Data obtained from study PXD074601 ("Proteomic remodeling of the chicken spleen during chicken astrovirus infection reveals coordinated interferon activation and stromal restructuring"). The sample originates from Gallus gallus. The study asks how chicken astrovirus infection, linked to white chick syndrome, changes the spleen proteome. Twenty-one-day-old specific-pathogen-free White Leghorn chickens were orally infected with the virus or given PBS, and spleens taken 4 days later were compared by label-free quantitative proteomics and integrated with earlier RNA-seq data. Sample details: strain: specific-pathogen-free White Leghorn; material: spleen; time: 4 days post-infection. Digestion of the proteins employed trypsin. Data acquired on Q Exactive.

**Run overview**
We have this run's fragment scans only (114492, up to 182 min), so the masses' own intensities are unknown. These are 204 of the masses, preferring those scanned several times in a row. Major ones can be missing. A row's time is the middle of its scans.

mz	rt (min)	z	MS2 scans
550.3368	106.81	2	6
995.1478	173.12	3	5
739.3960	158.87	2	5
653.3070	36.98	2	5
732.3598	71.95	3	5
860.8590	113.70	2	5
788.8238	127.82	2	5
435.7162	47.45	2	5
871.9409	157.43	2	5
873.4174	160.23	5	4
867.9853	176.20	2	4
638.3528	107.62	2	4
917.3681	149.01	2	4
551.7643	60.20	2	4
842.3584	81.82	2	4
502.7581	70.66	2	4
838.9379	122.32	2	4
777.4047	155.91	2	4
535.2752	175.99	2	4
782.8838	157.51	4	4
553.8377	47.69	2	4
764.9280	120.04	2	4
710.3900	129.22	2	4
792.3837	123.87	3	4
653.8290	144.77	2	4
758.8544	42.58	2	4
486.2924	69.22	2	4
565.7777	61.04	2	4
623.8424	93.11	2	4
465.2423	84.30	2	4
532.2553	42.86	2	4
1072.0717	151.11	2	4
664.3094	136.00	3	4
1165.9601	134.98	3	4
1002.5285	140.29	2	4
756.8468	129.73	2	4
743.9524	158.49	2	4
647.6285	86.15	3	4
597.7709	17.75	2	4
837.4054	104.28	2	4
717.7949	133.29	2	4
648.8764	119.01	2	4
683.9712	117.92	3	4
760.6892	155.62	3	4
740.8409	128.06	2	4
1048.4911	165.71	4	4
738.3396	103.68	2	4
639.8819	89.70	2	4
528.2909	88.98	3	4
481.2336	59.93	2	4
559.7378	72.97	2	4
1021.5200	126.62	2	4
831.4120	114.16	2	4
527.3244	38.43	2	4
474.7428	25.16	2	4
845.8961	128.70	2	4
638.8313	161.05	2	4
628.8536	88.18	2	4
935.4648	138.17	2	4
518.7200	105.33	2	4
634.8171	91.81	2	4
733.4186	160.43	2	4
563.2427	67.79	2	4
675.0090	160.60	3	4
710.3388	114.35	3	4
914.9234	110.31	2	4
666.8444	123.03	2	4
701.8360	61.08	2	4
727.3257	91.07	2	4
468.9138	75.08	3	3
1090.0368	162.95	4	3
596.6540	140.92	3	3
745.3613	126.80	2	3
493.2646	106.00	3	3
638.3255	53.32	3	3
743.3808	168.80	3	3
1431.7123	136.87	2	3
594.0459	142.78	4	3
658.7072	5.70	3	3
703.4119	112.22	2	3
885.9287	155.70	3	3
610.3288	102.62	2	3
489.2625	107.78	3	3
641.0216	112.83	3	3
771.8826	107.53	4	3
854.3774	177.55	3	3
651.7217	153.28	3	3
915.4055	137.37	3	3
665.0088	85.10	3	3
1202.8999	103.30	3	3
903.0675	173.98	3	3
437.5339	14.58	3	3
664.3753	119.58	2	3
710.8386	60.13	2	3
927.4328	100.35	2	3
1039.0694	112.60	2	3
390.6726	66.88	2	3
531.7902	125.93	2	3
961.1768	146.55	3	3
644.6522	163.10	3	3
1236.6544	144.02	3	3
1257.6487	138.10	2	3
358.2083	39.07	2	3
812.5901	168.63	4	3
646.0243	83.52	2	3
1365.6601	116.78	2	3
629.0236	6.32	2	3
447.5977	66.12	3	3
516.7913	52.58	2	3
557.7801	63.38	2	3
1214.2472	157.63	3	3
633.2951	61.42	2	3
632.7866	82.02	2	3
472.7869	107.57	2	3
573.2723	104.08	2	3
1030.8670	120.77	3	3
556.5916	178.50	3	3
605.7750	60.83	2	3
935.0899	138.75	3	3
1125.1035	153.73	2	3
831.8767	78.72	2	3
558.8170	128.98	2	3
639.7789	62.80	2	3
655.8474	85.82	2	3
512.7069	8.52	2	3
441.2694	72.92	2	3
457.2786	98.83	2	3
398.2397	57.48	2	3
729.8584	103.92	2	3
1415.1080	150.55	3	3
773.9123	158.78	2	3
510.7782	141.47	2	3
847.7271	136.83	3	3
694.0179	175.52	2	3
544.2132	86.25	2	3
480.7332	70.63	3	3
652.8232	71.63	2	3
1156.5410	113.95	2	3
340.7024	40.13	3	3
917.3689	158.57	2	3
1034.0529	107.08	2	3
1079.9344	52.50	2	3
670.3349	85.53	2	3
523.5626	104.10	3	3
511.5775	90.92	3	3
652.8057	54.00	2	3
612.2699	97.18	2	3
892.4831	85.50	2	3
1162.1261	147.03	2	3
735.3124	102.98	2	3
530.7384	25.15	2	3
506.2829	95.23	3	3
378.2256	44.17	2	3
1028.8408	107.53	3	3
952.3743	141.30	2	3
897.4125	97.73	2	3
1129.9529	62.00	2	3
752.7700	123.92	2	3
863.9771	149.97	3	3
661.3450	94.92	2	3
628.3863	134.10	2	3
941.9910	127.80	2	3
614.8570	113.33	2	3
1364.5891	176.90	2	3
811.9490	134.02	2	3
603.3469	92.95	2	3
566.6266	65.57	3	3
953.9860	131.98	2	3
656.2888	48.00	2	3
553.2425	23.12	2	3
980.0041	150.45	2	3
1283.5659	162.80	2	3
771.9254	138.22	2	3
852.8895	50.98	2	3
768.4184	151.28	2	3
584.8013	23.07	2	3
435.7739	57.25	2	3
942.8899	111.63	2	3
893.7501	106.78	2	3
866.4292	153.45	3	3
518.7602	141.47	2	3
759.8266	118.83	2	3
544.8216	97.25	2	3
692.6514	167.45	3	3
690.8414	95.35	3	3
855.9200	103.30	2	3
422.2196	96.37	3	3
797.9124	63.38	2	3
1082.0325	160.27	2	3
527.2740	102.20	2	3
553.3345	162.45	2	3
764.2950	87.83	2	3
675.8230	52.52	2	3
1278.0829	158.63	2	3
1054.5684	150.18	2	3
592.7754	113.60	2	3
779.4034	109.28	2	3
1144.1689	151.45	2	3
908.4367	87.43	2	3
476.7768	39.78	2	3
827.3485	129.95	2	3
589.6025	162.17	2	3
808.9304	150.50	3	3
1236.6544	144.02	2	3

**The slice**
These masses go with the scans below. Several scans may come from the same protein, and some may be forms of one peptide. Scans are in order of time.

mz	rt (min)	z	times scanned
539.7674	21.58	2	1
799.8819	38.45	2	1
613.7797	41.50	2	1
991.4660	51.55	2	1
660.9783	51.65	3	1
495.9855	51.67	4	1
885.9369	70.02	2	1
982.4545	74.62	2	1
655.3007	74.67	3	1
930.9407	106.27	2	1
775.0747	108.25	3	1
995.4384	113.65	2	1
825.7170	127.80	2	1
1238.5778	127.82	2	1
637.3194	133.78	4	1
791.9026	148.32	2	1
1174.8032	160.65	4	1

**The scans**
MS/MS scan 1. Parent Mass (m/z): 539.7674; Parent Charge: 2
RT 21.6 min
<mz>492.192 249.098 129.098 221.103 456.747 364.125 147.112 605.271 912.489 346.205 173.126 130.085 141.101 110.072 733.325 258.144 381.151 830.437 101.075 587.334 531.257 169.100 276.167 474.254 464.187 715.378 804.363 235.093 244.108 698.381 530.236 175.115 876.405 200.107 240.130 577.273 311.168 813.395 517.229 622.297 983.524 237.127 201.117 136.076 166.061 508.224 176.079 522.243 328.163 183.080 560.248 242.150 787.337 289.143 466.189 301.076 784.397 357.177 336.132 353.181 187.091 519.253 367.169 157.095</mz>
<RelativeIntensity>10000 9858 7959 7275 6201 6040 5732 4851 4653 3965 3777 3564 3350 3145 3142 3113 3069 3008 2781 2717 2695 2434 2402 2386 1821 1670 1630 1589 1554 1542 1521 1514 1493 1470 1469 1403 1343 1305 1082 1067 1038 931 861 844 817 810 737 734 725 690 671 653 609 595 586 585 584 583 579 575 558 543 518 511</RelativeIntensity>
Peak assignments: 147.112: y1 +K, 346.205: y3 +AQ, 830.437: y7, 249.098: b2 +[-17.0265]-QH, 364.125: b3 +D, 492.192: b4 +Q, 605.271: b5 +L, 733.325: b6 +Q, 367.169: b6^2+, 804.363: b7 +A, 130.085: y1-NH3, 258.144: y2-NH3, 698.381: y6-NH3, 787.337: b7-NH3, 221.103: a2, 336.132: a3, 464.187: a4, 577.273: a5, 531.257: precursor-NH3^2+, 242.150: internal QL, 328.163: internal QAQ, 357.177: internal DQL, 381.151: internal HDQ, 110.072: imm(H)
Hits:
1) [-17.0265]-QHDQLQAQK, probability 0.99

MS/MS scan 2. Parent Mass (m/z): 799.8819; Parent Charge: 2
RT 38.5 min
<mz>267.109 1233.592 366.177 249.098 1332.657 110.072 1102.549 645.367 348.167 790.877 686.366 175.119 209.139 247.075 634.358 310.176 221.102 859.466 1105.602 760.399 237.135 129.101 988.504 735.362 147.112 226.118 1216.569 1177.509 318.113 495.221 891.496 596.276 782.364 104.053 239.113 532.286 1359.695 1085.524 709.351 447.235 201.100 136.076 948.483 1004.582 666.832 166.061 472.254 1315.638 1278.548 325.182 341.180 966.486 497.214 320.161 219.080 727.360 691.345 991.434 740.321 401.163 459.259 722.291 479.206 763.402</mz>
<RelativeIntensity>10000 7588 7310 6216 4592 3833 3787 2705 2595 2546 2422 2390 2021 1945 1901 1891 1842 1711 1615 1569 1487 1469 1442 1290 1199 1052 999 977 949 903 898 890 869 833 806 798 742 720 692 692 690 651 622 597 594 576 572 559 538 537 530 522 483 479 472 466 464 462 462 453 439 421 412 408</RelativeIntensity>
Peak assignments: 175.119: y1 +R, 532.286: y4 +NKD, 645.367: y5 +I, 760.399: y6 +D, 859.466: y7 +V, 988.504: y8 +E, 1102.549: y9 +N, 1233.592: y10 +M, 1332.657: y11 +V, 666.832: y11^2+, 735.362: y12^2+ +H, 267.109: b2 +EH, 366.177: b3 +V, 497.214: b4 +M, 1085.524: y9-NH3, 1216.569: y10-NH3, 1315.638: y11-NH3, 249.098: b2-H2O, 348.167: b3-H2O, 479.206: b4-H2O, 722.291: b6-H2O, 239.113: a2, 790.877: precursor-H2O^2+, 209.139: internal HV-CO, 237.135: internal HV, 104.053: imm(M), 110.072: imm(H)
Hits:
1) EHVMNEVDINKDR, probability 0.99
Looks chimeric with: VEHETLKEPQVYK, charge 2, m/z 800.42; its peaks: 147.112: y1, 310.176: y2, 495.221: b4, 634.358: y5, 709.351: b6, 763.402: y6, 891.496: y7, 966.486: b8, 1004.582: y8

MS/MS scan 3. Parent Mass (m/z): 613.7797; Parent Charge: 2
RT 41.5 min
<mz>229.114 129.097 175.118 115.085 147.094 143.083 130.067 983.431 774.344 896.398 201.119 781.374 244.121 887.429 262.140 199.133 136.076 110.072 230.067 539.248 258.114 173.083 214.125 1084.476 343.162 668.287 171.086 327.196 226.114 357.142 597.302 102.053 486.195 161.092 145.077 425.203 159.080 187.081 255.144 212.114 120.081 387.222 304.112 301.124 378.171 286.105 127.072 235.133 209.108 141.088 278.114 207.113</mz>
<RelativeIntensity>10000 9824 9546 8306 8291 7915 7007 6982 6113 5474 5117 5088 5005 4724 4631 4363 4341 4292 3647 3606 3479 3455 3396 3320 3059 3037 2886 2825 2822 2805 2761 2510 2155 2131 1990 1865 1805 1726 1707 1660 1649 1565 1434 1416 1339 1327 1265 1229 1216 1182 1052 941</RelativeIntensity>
Peak assignments: 262.140: y2 +DK, 425.203: y3 +Y, 539.248: y4 +N, 668.287: y5 +E, 781.374: y6 +L, 896.398: y7 +D, 983.431: y8 +S, 1084.476: y9 +T, 143.083: b2 +AA, 226.114: b3-H2O, 115.085: a2, 286.105: internal TSD-H2O, 304.112: internal TSD, 136.076: imm(Y)
Hits:
1) AATSDLENYDK, probability 0.99

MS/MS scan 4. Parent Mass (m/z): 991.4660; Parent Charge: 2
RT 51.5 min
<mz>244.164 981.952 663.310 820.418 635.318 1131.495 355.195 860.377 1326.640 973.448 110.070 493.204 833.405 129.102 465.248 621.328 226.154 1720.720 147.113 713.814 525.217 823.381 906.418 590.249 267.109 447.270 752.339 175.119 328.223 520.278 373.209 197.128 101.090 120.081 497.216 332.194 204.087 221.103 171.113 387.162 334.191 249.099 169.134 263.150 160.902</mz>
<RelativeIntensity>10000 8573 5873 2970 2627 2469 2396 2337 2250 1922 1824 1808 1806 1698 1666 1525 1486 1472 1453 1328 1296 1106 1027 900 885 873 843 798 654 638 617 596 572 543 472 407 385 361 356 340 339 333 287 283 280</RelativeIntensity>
Peak assignments: 147.113: y1 +K, 244.164: y2 +P, 373.209: y3 +E, 520.278: y4 +F, 621.328: y5 +T, 833.405: y7 +PD, 906.418: b7, 129.102: y1-H2O, 226.154: y2-H2O, 355.195: y3-H2O, 387.162: b3-H2O, 752.339: b6-NH3, 1131.495: b9-NH3, 860.377: b14-H2O^2+, 981.952: precursor-H2O^2+, 249.099: internal EH-H2O, 267.109: internal EH, 590.249: internal PDTFE, 110.070: imm(H), 120.081: imm(F)
Hits:
1) QFEHLNHQNPDTFEPK as its M+1 isotope, probability 0.90

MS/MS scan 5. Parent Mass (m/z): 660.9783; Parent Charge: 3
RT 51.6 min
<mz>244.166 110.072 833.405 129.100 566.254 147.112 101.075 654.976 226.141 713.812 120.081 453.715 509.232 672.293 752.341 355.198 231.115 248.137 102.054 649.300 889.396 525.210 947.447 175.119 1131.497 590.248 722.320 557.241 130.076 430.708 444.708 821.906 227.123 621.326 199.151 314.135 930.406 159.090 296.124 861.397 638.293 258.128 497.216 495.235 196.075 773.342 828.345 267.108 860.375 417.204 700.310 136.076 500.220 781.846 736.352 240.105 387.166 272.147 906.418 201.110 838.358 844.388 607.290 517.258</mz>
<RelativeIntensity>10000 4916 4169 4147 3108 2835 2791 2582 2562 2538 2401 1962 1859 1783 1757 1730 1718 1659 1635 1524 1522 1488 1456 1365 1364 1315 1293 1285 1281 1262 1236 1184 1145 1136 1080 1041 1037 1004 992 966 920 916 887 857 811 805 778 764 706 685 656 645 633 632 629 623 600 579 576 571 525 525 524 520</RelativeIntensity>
Peak assignments: 147.112: y1 +K, 244.166: y2 +P, 621.326: y5 +TFE, 736.352: y6 +D, 833.405: y7 +P, 417.204: y7^2+, 947.447: y8 +N, 906.418: b7, 453.715: b7^2+, 355.198: y3-H2O, 844.388: y14-H2O^2+, 387.166: b3-H2O, 525.210: b4-NH3, 638.293: b5-NH3, 752.341: b6-NH3, 889.396: b7-NH3, 444.708: b7-H2O^2+, 509.232: b8-NH3^2+, 1131.497: b9-NH3, 566.254: b9-NH3^2+, 672.293: b11-NH3^2+, 722.320: b12-H2O^2+, 860.375: b14-H2O^2+, 248.137: a2, 654.976: precursor-H2O^3+, 267.108: internal EH, 296.124: internal PDT-H2O, 314.135: internal PDT, 590.248: internal PDTFE, 102.054: imm(E), 110.072: imm(H), 120.081: imm(F)
Hits:
1) QFEHLNHQNPDTFEPK, probability 0.90

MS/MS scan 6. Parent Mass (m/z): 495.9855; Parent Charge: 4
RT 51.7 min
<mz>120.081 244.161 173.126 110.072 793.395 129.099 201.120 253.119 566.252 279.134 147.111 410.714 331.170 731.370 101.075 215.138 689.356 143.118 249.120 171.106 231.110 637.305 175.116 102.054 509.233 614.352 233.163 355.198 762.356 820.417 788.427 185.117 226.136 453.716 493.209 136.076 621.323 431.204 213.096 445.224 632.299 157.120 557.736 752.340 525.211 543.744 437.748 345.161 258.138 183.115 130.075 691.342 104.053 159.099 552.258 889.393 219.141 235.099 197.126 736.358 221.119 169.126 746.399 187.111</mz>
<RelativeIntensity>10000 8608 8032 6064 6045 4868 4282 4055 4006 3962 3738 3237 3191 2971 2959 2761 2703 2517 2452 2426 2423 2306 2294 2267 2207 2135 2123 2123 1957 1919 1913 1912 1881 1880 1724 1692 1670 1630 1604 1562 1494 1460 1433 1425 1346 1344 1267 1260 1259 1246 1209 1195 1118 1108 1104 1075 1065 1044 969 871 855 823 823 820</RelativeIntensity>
The same neutral mass as scan 5, at another charge and at about the same time. The peaks in common include that scan's b7^2+, y1, y2, y5 and y6.
Peak assignments: 147.111: y1 +K, 244.161: y2 +P, 187.111: y3^2+ +E, 621.323: y5 +TF, 736.358: y6 +D, 453.716: b7^2+, 355.198: y3-H2O, 525.211: b4-NH3, 637.305: b5-H2O, 752.340: b6-NH3, 889.393: b7-NH3, 509.233: b8-NH3^2+, 566.252: b9-NH3^2+, 102.054: imm(E), 110.072: imm(H), 120.081: imm(F)
Hits:
1) QFEHLNHQNPDTFEPK, probability 0.90

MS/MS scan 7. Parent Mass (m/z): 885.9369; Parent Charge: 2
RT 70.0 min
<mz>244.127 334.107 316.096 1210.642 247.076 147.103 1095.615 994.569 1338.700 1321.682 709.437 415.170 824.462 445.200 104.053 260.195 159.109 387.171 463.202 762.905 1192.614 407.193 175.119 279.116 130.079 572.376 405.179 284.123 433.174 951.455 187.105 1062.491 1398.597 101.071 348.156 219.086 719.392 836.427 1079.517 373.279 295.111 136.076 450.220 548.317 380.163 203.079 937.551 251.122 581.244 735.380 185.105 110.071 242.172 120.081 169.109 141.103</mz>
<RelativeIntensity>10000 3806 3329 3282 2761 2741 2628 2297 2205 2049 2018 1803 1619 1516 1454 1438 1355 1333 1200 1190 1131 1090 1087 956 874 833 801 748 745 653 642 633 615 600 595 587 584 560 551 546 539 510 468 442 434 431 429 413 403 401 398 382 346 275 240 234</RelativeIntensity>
Peak assignments: 260.195: y2 +LK, 373.279: y3 +L, 572.376: y5 +QA, 709.437: y6 +H, 824.462: y7 +D, 937.551: y8 +I, 994.569: y9 +G, 1095.615: y10 +T, 548.317: y10^2+, 1210.642: y11 +D, 1338.700: y12 +Q, 719.392: y13^2+ +V, 762.905: y14^2+ +S, 247.076: b2 +MD, 334.107: b3 +S, 433.174: b4 +V, 1398.597: b13, 1321.682: y12-NH3, 316.096: b3-H2O, 405.179: a4, 101.071: imm(Q), 104.053: imm(M), 110.071: imm(H)
Hits:
1) MDSVQDTGIDHQALLK, probability 0.99

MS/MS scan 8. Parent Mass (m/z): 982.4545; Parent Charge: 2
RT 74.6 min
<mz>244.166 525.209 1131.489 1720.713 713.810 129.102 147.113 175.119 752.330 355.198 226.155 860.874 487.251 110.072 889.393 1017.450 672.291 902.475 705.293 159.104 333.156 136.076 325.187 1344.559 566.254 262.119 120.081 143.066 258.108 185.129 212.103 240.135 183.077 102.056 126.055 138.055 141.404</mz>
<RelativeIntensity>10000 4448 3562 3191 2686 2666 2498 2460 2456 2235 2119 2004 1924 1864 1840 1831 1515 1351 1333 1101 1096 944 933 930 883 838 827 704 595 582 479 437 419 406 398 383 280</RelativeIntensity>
Against scan 5, this peptide measures about 17.02 Da lighter. Recurring here: that scan's y1 and y2. Moved by the same mass: scan 5's b7 to 889.393.
Peak assignments: 147.113: y1 +K, 244.166: y2 +P, 525.209: b4, 752.330: b6 +LN, 889.393: b7 +H, 1017.450: b8 +Q, 1131.489: b9 +N, 566.254: b9^2+, 672.291: b11^2+ +PD, 1720.713: b14 +TFE, 860.874: b14^2+, 129.102: y1-H2O, 226.155: y2-H2O, 355.198: y3-H2O, 713.810: b12-H2O^2+, 212.103: internal NP, 102.056: imm(E), 110.072: imm(H), 120.081: imm(F)
Hits:
1) [-17.0265]-QFEHLNHQNPDTFEPK, probability 0.99

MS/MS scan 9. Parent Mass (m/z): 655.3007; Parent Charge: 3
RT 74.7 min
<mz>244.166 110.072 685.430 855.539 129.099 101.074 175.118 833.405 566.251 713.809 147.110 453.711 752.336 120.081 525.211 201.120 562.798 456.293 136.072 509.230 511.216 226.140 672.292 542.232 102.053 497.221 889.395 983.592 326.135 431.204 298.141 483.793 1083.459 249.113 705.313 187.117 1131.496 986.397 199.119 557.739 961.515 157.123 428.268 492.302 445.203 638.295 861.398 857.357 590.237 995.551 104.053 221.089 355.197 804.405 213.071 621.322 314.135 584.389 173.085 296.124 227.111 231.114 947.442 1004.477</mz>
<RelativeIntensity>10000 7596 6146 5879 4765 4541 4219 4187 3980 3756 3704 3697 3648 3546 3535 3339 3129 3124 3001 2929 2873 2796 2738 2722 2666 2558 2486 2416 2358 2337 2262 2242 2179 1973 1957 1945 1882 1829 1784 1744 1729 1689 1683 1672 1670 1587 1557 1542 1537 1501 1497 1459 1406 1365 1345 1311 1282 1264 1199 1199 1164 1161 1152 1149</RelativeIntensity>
Same neutral mass as scan 8, in a different charge state and at about the same time. The peaks in common include scan 8's b4, b6, b7, b9, b9^2+, b11^2+, y1 and y2.
Peak assignments: 147.110: y1 +K, 244.166: y2 +P, 621.322: y5 +TFE, 833.405: y7 +PD, 947.442: y8 +N, 525.211: b4, 638.295: b5 +L, 752.336: b6 +N, 889.395: b7 +H, 445.203: b7^2+, 509.230: b8^2+ +Q, 1131.496: b9 +N, 566.251: b9^2+, 672.292: b11^2+ +PD, 355.197: y3-H2O, 557.739: b9-NH3^2+, 713.809: b12-H2O^2+, 231.114: a2, 861.398: a7, 296.124: internal PDT-H2O, 314.135: internal PDT, 110.072: imm(H), 120.081: imm(F)
Hits:
1) [-17.0265]-QFEHLNHQNPDTFEPK, probability 0.99

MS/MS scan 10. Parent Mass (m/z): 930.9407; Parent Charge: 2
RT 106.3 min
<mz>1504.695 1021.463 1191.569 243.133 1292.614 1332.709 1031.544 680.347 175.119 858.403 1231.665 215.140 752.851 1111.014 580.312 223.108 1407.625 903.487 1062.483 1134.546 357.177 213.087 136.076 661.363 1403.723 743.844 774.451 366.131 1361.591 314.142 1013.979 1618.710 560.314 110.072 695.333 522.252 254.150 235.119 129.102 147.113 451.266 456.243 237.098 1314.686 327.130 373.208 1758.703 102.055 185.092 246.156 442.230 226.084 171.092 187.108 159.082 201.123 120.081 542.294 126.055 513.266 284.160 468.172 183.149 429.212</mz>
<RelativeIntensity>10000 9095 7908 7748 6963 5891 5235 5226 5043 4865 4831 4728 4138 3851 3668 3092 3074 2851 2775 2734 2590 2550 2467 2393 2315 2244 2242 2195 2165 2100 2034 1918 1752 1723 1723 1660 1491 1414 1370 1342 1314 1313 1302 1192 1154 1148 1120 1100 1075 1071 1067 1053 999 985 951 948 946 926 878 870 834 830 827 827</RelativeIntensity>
Peak assignments: 175.119: y1 +R, 451.266: y3 +YL, 580.312: y4 +E, 695.333: y5 +D, 858.403: y6 +Y, 1021.463: y7 +Y, 1134.546: y8 +L, 1191.569: y9 +G, 1292.614: y10 +T, 1504.695: y12 +PD, 752.851: y12^2+, 243.133: b2 +IE, 357.177: b3 +N, 743.844: y12-H2O^2+, 215.140: a2, 185.092: internal PD-CO, 213.087: internal PD, 327.130: internal NPD, 102.055: imm(E), 136.076: imm(Y)
Hits:
1) IENPDTGLYYDEYLR, probability 0.99

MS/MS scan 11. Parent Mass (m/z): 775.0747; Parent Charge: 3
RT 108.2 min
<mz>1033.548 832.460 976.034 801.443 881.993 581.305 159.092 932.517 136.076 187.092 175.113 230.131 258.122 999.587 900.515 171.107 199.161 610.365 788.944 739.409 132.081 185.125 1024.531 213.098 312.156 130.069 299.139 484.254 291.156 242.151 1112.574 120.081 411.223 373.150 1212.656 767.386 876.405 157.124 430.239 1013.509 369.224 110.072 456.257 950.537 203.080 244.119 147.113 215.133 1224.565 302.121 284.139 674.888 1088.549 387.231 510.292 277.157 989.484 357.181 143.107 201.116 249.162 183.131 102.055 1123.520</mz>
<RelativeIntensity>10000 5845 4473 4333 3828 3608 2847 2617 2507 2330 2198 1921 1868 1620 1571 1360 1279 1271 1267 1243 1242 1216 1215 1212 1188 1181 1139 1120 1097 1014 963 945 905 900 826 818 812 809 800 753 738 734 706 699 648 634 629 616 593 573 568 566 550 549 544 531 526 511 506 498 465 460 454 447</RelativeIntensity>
Peak assignments: 950.537: y8, 610.365: y10^2+ +IR, 674.888: y11^2+ +E, 739.409: y12^2+ +E, 788.944: y13^2+ +V, 832.460: y14^2+ +S, 881.993: y15^2+ +V, 932.517: y16^2+ +T, 976.034: y17^2+ +S, 1033.548: y18^2+ +D, 258.122: b2 +AW, 373.150: b3 +D, 230.131: a2, 102.055: imm(E), 110.072: imm(H), 159.092: imm(W)
Hits:
1) AWDSTVSVEEIRPHVTELVR, probability 0.99

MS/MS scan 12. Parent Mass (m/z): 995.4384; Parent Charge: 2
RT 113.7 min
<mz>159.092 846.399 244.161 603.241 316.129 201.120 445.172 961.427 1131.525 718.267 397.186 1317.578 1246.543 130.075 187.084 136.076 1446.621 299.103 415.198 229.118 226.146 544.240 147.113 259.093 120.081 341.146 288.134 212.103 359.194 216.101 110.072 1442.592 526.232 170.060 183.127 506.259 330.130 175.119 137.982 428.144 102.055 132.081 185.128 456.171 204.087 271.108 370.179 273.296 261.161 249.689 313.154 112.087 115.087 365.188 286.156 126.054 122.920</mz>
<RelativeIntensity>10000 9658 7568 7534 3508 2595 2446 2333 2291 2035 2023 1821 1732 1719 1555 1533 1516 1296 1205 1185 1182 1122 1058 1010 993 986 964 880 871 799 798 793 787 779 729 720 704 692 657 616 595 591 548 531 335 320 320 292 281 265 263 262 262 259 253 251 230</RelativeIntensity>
Peak assignments: 147.113: y1 +K, 244.161: y2 +P, 359.194: y3 +D, 506.259: y4 +F, 846.399: y7 +PNE, 961.427: y8 +D, 1131.525: y10 +GL, 1246.543: y11 +D, 1317.578: y12 +A, 1446.621: y13 +E, 229.118: b2 +EV, 415.198: b3 +W, 544.240: b4 +E, 397.186: b3-H2O, 526.232: b4-H2O, 102.055: a1, 201.120: a2, 212.103: internal PN, 259.093: internal EE, 286.156: internal VW, 288.134: internal WE-CO, 316.129: internal WE, 330.130: internal EEA, 341.146: internal PNE, 445.172: internal WEE, 456.171: internal DPNE, 603.241: internal PNEFD, 120.081: imm(F), 159.092: imm(W)
Hits:
1) EVWEEADGLDPNEFDPK, probability 0.99

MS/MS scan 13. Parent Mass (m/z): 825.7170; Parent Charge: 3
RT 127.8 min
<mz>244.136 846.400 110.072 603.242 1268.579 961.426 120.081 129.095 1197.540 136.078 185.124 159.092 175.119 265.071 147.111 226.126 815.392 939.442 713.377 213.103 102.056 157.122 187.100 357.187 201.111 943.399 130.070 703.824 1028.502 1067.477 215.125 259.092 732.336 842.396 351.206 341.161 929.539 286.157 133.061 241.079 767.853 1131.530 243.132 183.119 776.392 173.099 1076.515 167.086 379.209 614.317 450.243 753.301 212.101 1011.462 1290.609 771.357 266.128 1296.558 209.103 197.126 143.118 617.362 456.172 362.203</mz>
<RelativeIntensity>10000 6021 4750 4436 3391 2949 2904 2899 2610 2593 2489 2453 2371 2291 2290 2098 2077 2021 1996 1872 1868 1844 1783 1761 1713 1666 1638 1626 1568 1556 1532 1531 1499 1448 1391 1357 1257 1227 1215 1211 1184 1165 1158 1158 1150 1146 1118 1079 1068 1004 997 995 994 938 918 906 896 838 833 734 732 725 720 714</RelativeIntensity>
Peak assignments: 147.111: y1 +K, 846.400: y7, 961.426: y8 +D, 1131.530: y10 +GL, 614.317: b5, 713.377: b6 +V, 450.243: b7^2+ +W, 1028.502: b8 +E, 943.399: y8-H2O, 1011.462: b8-NH3, 456.172: internal DPNE, 603.242: internal PNEFD, 102.056: imm(E), 120.081: imm(F), 159.092: imm(W)
Hits:
1) DQLKEVWEEADGLDPNEFDPK as its M+1 isotope, probability 0.90

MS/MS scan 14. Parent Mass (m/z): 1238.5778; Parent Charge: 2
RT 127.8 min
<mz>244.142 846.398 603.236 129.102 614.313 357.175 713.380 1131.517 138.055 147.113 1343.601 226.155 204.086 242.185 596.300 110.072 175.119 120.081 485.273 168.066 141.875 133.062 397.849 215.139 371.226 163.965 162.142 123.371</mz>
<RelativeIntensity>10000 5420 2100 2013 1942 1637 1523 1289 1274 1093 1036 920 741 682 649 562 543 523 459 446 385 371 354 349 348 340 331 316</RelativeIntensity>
Peak assignments: 147.113: y1 +K, 846.398: y7, 1131.517: y10 +GLD, 357.175: b3 +DQL, 485.273: b4 +K, 614.313: b5 +E, 713.380: b6 +V, 1343.601: b11, 129.102: y1-H2O, 226.155: y2-H2O, 596.300: b5-H2O, 242.185: internal LK, 371.226: internal LKE, 603.236: internal PNEFD, 120.081: imm(F)
Hits:
1) DQLKEVWEEADGLDPNEFDPK as its M+2 isotope, probability 0.90

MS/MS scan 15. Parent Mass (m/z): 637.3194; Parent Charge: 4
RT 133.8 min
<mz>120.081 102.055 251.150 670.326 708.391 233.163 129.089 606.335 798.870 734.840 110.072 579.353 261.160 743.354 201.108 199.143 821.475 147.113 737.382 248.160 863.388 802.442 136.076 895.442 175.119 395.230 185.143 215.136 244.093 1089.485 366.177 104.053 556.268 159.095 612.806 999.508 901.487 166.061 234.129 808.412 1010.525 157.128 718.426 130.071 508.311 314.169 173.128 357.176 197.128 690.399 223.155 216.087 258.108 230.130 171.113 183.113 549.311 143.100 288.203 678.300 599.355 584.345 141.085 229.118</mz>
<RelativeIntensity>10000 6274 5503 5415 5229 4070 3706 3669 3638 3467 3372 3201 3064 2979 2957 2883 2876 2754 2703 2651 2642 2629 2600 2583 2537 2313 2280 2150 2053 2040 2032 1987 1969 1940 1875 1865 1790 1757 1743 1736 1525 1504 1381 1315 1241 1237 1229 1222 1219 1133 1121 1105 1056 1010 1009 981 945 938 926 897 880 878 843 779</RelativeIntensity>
Peak assignments: 147.113: y1 +K, 248.160: y2 +T, 395.230: y3 +F, 508.311: y4 +L, 579.353: y5 +A, 708.391: y6 +E, 821.475: y7 +L, 251.150: b2 +LH, 366.177: b3 +D, 556.268: b9^2+, 612.806: b10^2+ +L, 670.326: b11^2+ +D, 734.840: b12^2+ +E, 798.870: b13^2+ +Q, 863.388: b14^2+ +E, 223.155: a2, 229.118: internal LD, 233.163: internal FL-CO, 258.108: internal EQ, 261.160: internal FL, 314.169: internal LEA, 102.055: imm(E), 110.072: imm(H), 120.081: imm(F)
Hits:
1) LHDVNNDRFLDEQELEALFTK, probability 0.99

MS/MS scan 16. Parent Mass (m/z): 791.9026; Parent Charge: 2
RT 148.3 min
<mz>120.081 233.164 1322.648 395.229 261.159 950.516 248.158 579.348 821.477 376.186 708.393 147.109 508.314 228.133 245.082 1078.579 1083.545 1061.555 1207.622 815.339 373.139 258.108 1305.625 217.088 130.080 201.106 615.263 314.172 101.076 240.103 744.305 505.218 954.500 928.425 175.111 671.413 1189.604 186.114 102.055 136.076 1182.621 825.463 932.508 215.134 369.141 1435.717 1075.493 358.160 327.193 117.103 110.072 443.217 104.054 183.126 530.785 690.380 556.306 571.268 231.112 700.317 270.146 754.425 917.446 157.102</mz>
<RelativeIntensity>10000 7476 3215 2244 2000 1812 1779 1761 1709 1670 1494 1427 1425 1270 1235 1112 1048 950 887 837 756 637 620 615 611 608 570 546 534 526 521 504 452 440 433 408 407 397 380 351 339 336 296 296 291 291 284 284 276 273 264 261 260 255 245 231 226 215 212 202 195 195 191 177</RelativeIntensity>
Against scan 15, the neutral mass is about 963.46 Da lighter. Shared peaks include scan 15's y2, y3, y4, y5, y6 and y7.
Peak assignments: 248.158: y2 +TK, 395.229: y3 +F, 508.314: y4 +L, 579.348: y5 +A, 708.393: y6 +E, 821.477: y7 +L, 950.516: y8 +E, 1078.579: y9 +Q, 1207.622: y10 +E, 1322.648: y11 +D, 1435.717: y12 +L, 261.159: b2 +FL, 376.186: b3 +D, 1075.493: b9, 690.380: y6-H2O, 932.508: y8-H2O, 1061.555: y9-NH3, 530.785: y9-H2O^2+, 1189.604: y10-H2O, 1305.625: y11-NH3, 233.164: a2, 258.108: internal EQ, 314.172: internal LEA, 358.160: internal LDE, 443.217: internal ELEA, 102.055: imm(E), 120.081: imm(F)
Hits:
1) FLDEQELEALFTK, probability 0.99
Looks chimeric with: SSINVEEAFFTLAR, charge 2, m/z 792.41; its peaks: 754.425: y6, 825.463: y7, 954.500: y8, 1083.545: y9, 1182.621: y10

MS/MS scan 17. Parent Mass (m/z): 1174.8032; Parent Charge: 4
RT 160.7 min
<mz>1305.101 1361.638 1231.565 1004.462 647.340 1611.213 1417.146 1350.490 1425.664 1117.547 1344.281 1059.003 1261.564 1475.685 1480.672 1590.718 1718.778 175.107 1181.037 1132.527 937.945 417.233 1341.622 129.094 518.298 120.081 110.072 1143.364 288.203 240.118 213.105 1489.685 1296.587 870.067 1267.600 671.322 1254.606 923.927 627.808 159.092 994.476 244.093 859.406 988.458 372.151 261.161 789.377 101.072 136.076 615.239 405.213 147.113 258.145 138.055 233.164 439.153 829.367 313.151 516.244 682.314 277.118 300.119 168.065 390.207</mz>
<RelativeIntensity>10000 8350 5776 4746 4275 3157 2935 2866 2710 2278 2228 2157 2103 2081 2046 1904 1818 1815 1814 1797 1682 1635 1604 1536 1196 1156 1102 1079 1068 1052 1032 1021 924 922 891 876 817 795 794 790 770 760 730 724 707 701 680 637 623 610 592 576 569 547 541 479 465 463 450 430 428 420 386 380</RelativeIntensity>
Peak assignments: 288.203: y2 +LR, 789.377: y6, 1004.462: y8 +SQ, 1117.547: y9 +I, 1254.606: y10 +H, 627.808: y10^2+, 1341.622: y11 +S, 671.322: y11^2+, 937.945: y15^2+, 994.476: y16^2+ +L, 1059.003: y17^2+ +E, 1181.037: y19^2+ +ED, 1231.565: y20^2+ +T, 1305.101: y21^2+ +F, 1361.638: y22^2+ +L, 1425.664: y23^2+ +Q, 1489.685: y24^2+ +Q, 258.145: b2 +KE, 405.213: b3 +F, 518.298: b4 +L, 647.340: b5 +E, 859.406: b7 +PD, 1132.527: b9 +SW, 1261.564: b10 +E, 1475.685: b12 +TL, 1590.718: b13 +D, 1718.778: b14 +Q, 923.927: b15^2+ +Q, 1296.587: y21-NH3^2+, 1417.146: y23-NH3^2+, 1480.672: y24-H2O^2+, 233.164: internal FL-CO, 244.093: internal DQ, 261.161: internal FL, 277.118: internal EF, 300.119: internal PDS, 372.151: internal DQQ, 615.239: internal PDSWE, 101.072: imm(Q), 110.072: imm(H), 120.081: imm(F), 159.092: imm(W)
Hits:
1) KEFLEPDSWETLDQQQLFTEDELKEFESHISQQEDELR, probability 0.99

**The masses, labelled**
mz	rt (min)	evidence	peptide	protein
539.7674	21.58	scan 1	[-17.0265]-QHDQLQAQK	NUCB2
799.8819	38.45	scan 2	EHVMNEVDINKDR	NUCB2
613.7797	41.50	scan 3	AATSDLENYDK	NUCB2
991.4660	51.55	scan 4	QFEHLNHQNPDTFEPK as its M+1 isotope	NUCB2
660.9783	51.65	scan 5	QFEHLNHQNPDTFEPK	NUCB2
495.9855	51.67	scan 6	QFEHLNHQNPDTFEPK	NUCB2
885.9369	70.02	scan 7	MDSVQDTGIDHQALLK	NUCB2
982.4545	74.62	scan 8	[-17.0265]-QFEHLNHQNPDTFEPK	NUCB2
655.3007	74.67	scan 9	[-17.0265]-QFEHLNHQNPDTFEPK	NUCB2
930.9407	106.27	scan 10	IENPDTGLYYDEYLR	NUCB2
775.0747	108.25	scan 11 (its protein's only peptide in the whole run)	AWDSTVSVEEIRPHVTELVR	GPX7 (rests on one peptide)
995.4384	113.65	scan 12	EVWEEADGLDPNEFDPK	NUCB2
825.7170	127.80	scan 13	DQLKEVWEEADGLDPNEFDPK as its M+1 isotope	NUCB2
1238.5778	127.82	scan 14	DQLKEVWEEADGLDPNEFDPK as its M+2 isotope	NUCB2
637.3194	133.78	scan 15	LHDVNNDRFLDEQELEALFTK	NUCB2
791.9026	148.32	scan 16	FLDEQELEALFTK	NUCB2
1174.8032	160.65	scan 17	KEFLEPDSWETLDQQQLFTEDELKEFESHISQQEDELR	NUCB2

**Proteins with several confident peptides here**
- Scans 1, 2, 3, 4, 5, 6, 7, 8, 9, 10, 12, 13, 14, 15, 16 and 17: 11 peptides of Nucleobindin 2 (NUCB2, A0A8V0ZSE1). These scans cover residues 48-62, 125-156, 164-174, 230-250, 255-275, 302-314, 328-365 and 381-389 of its 458 residues.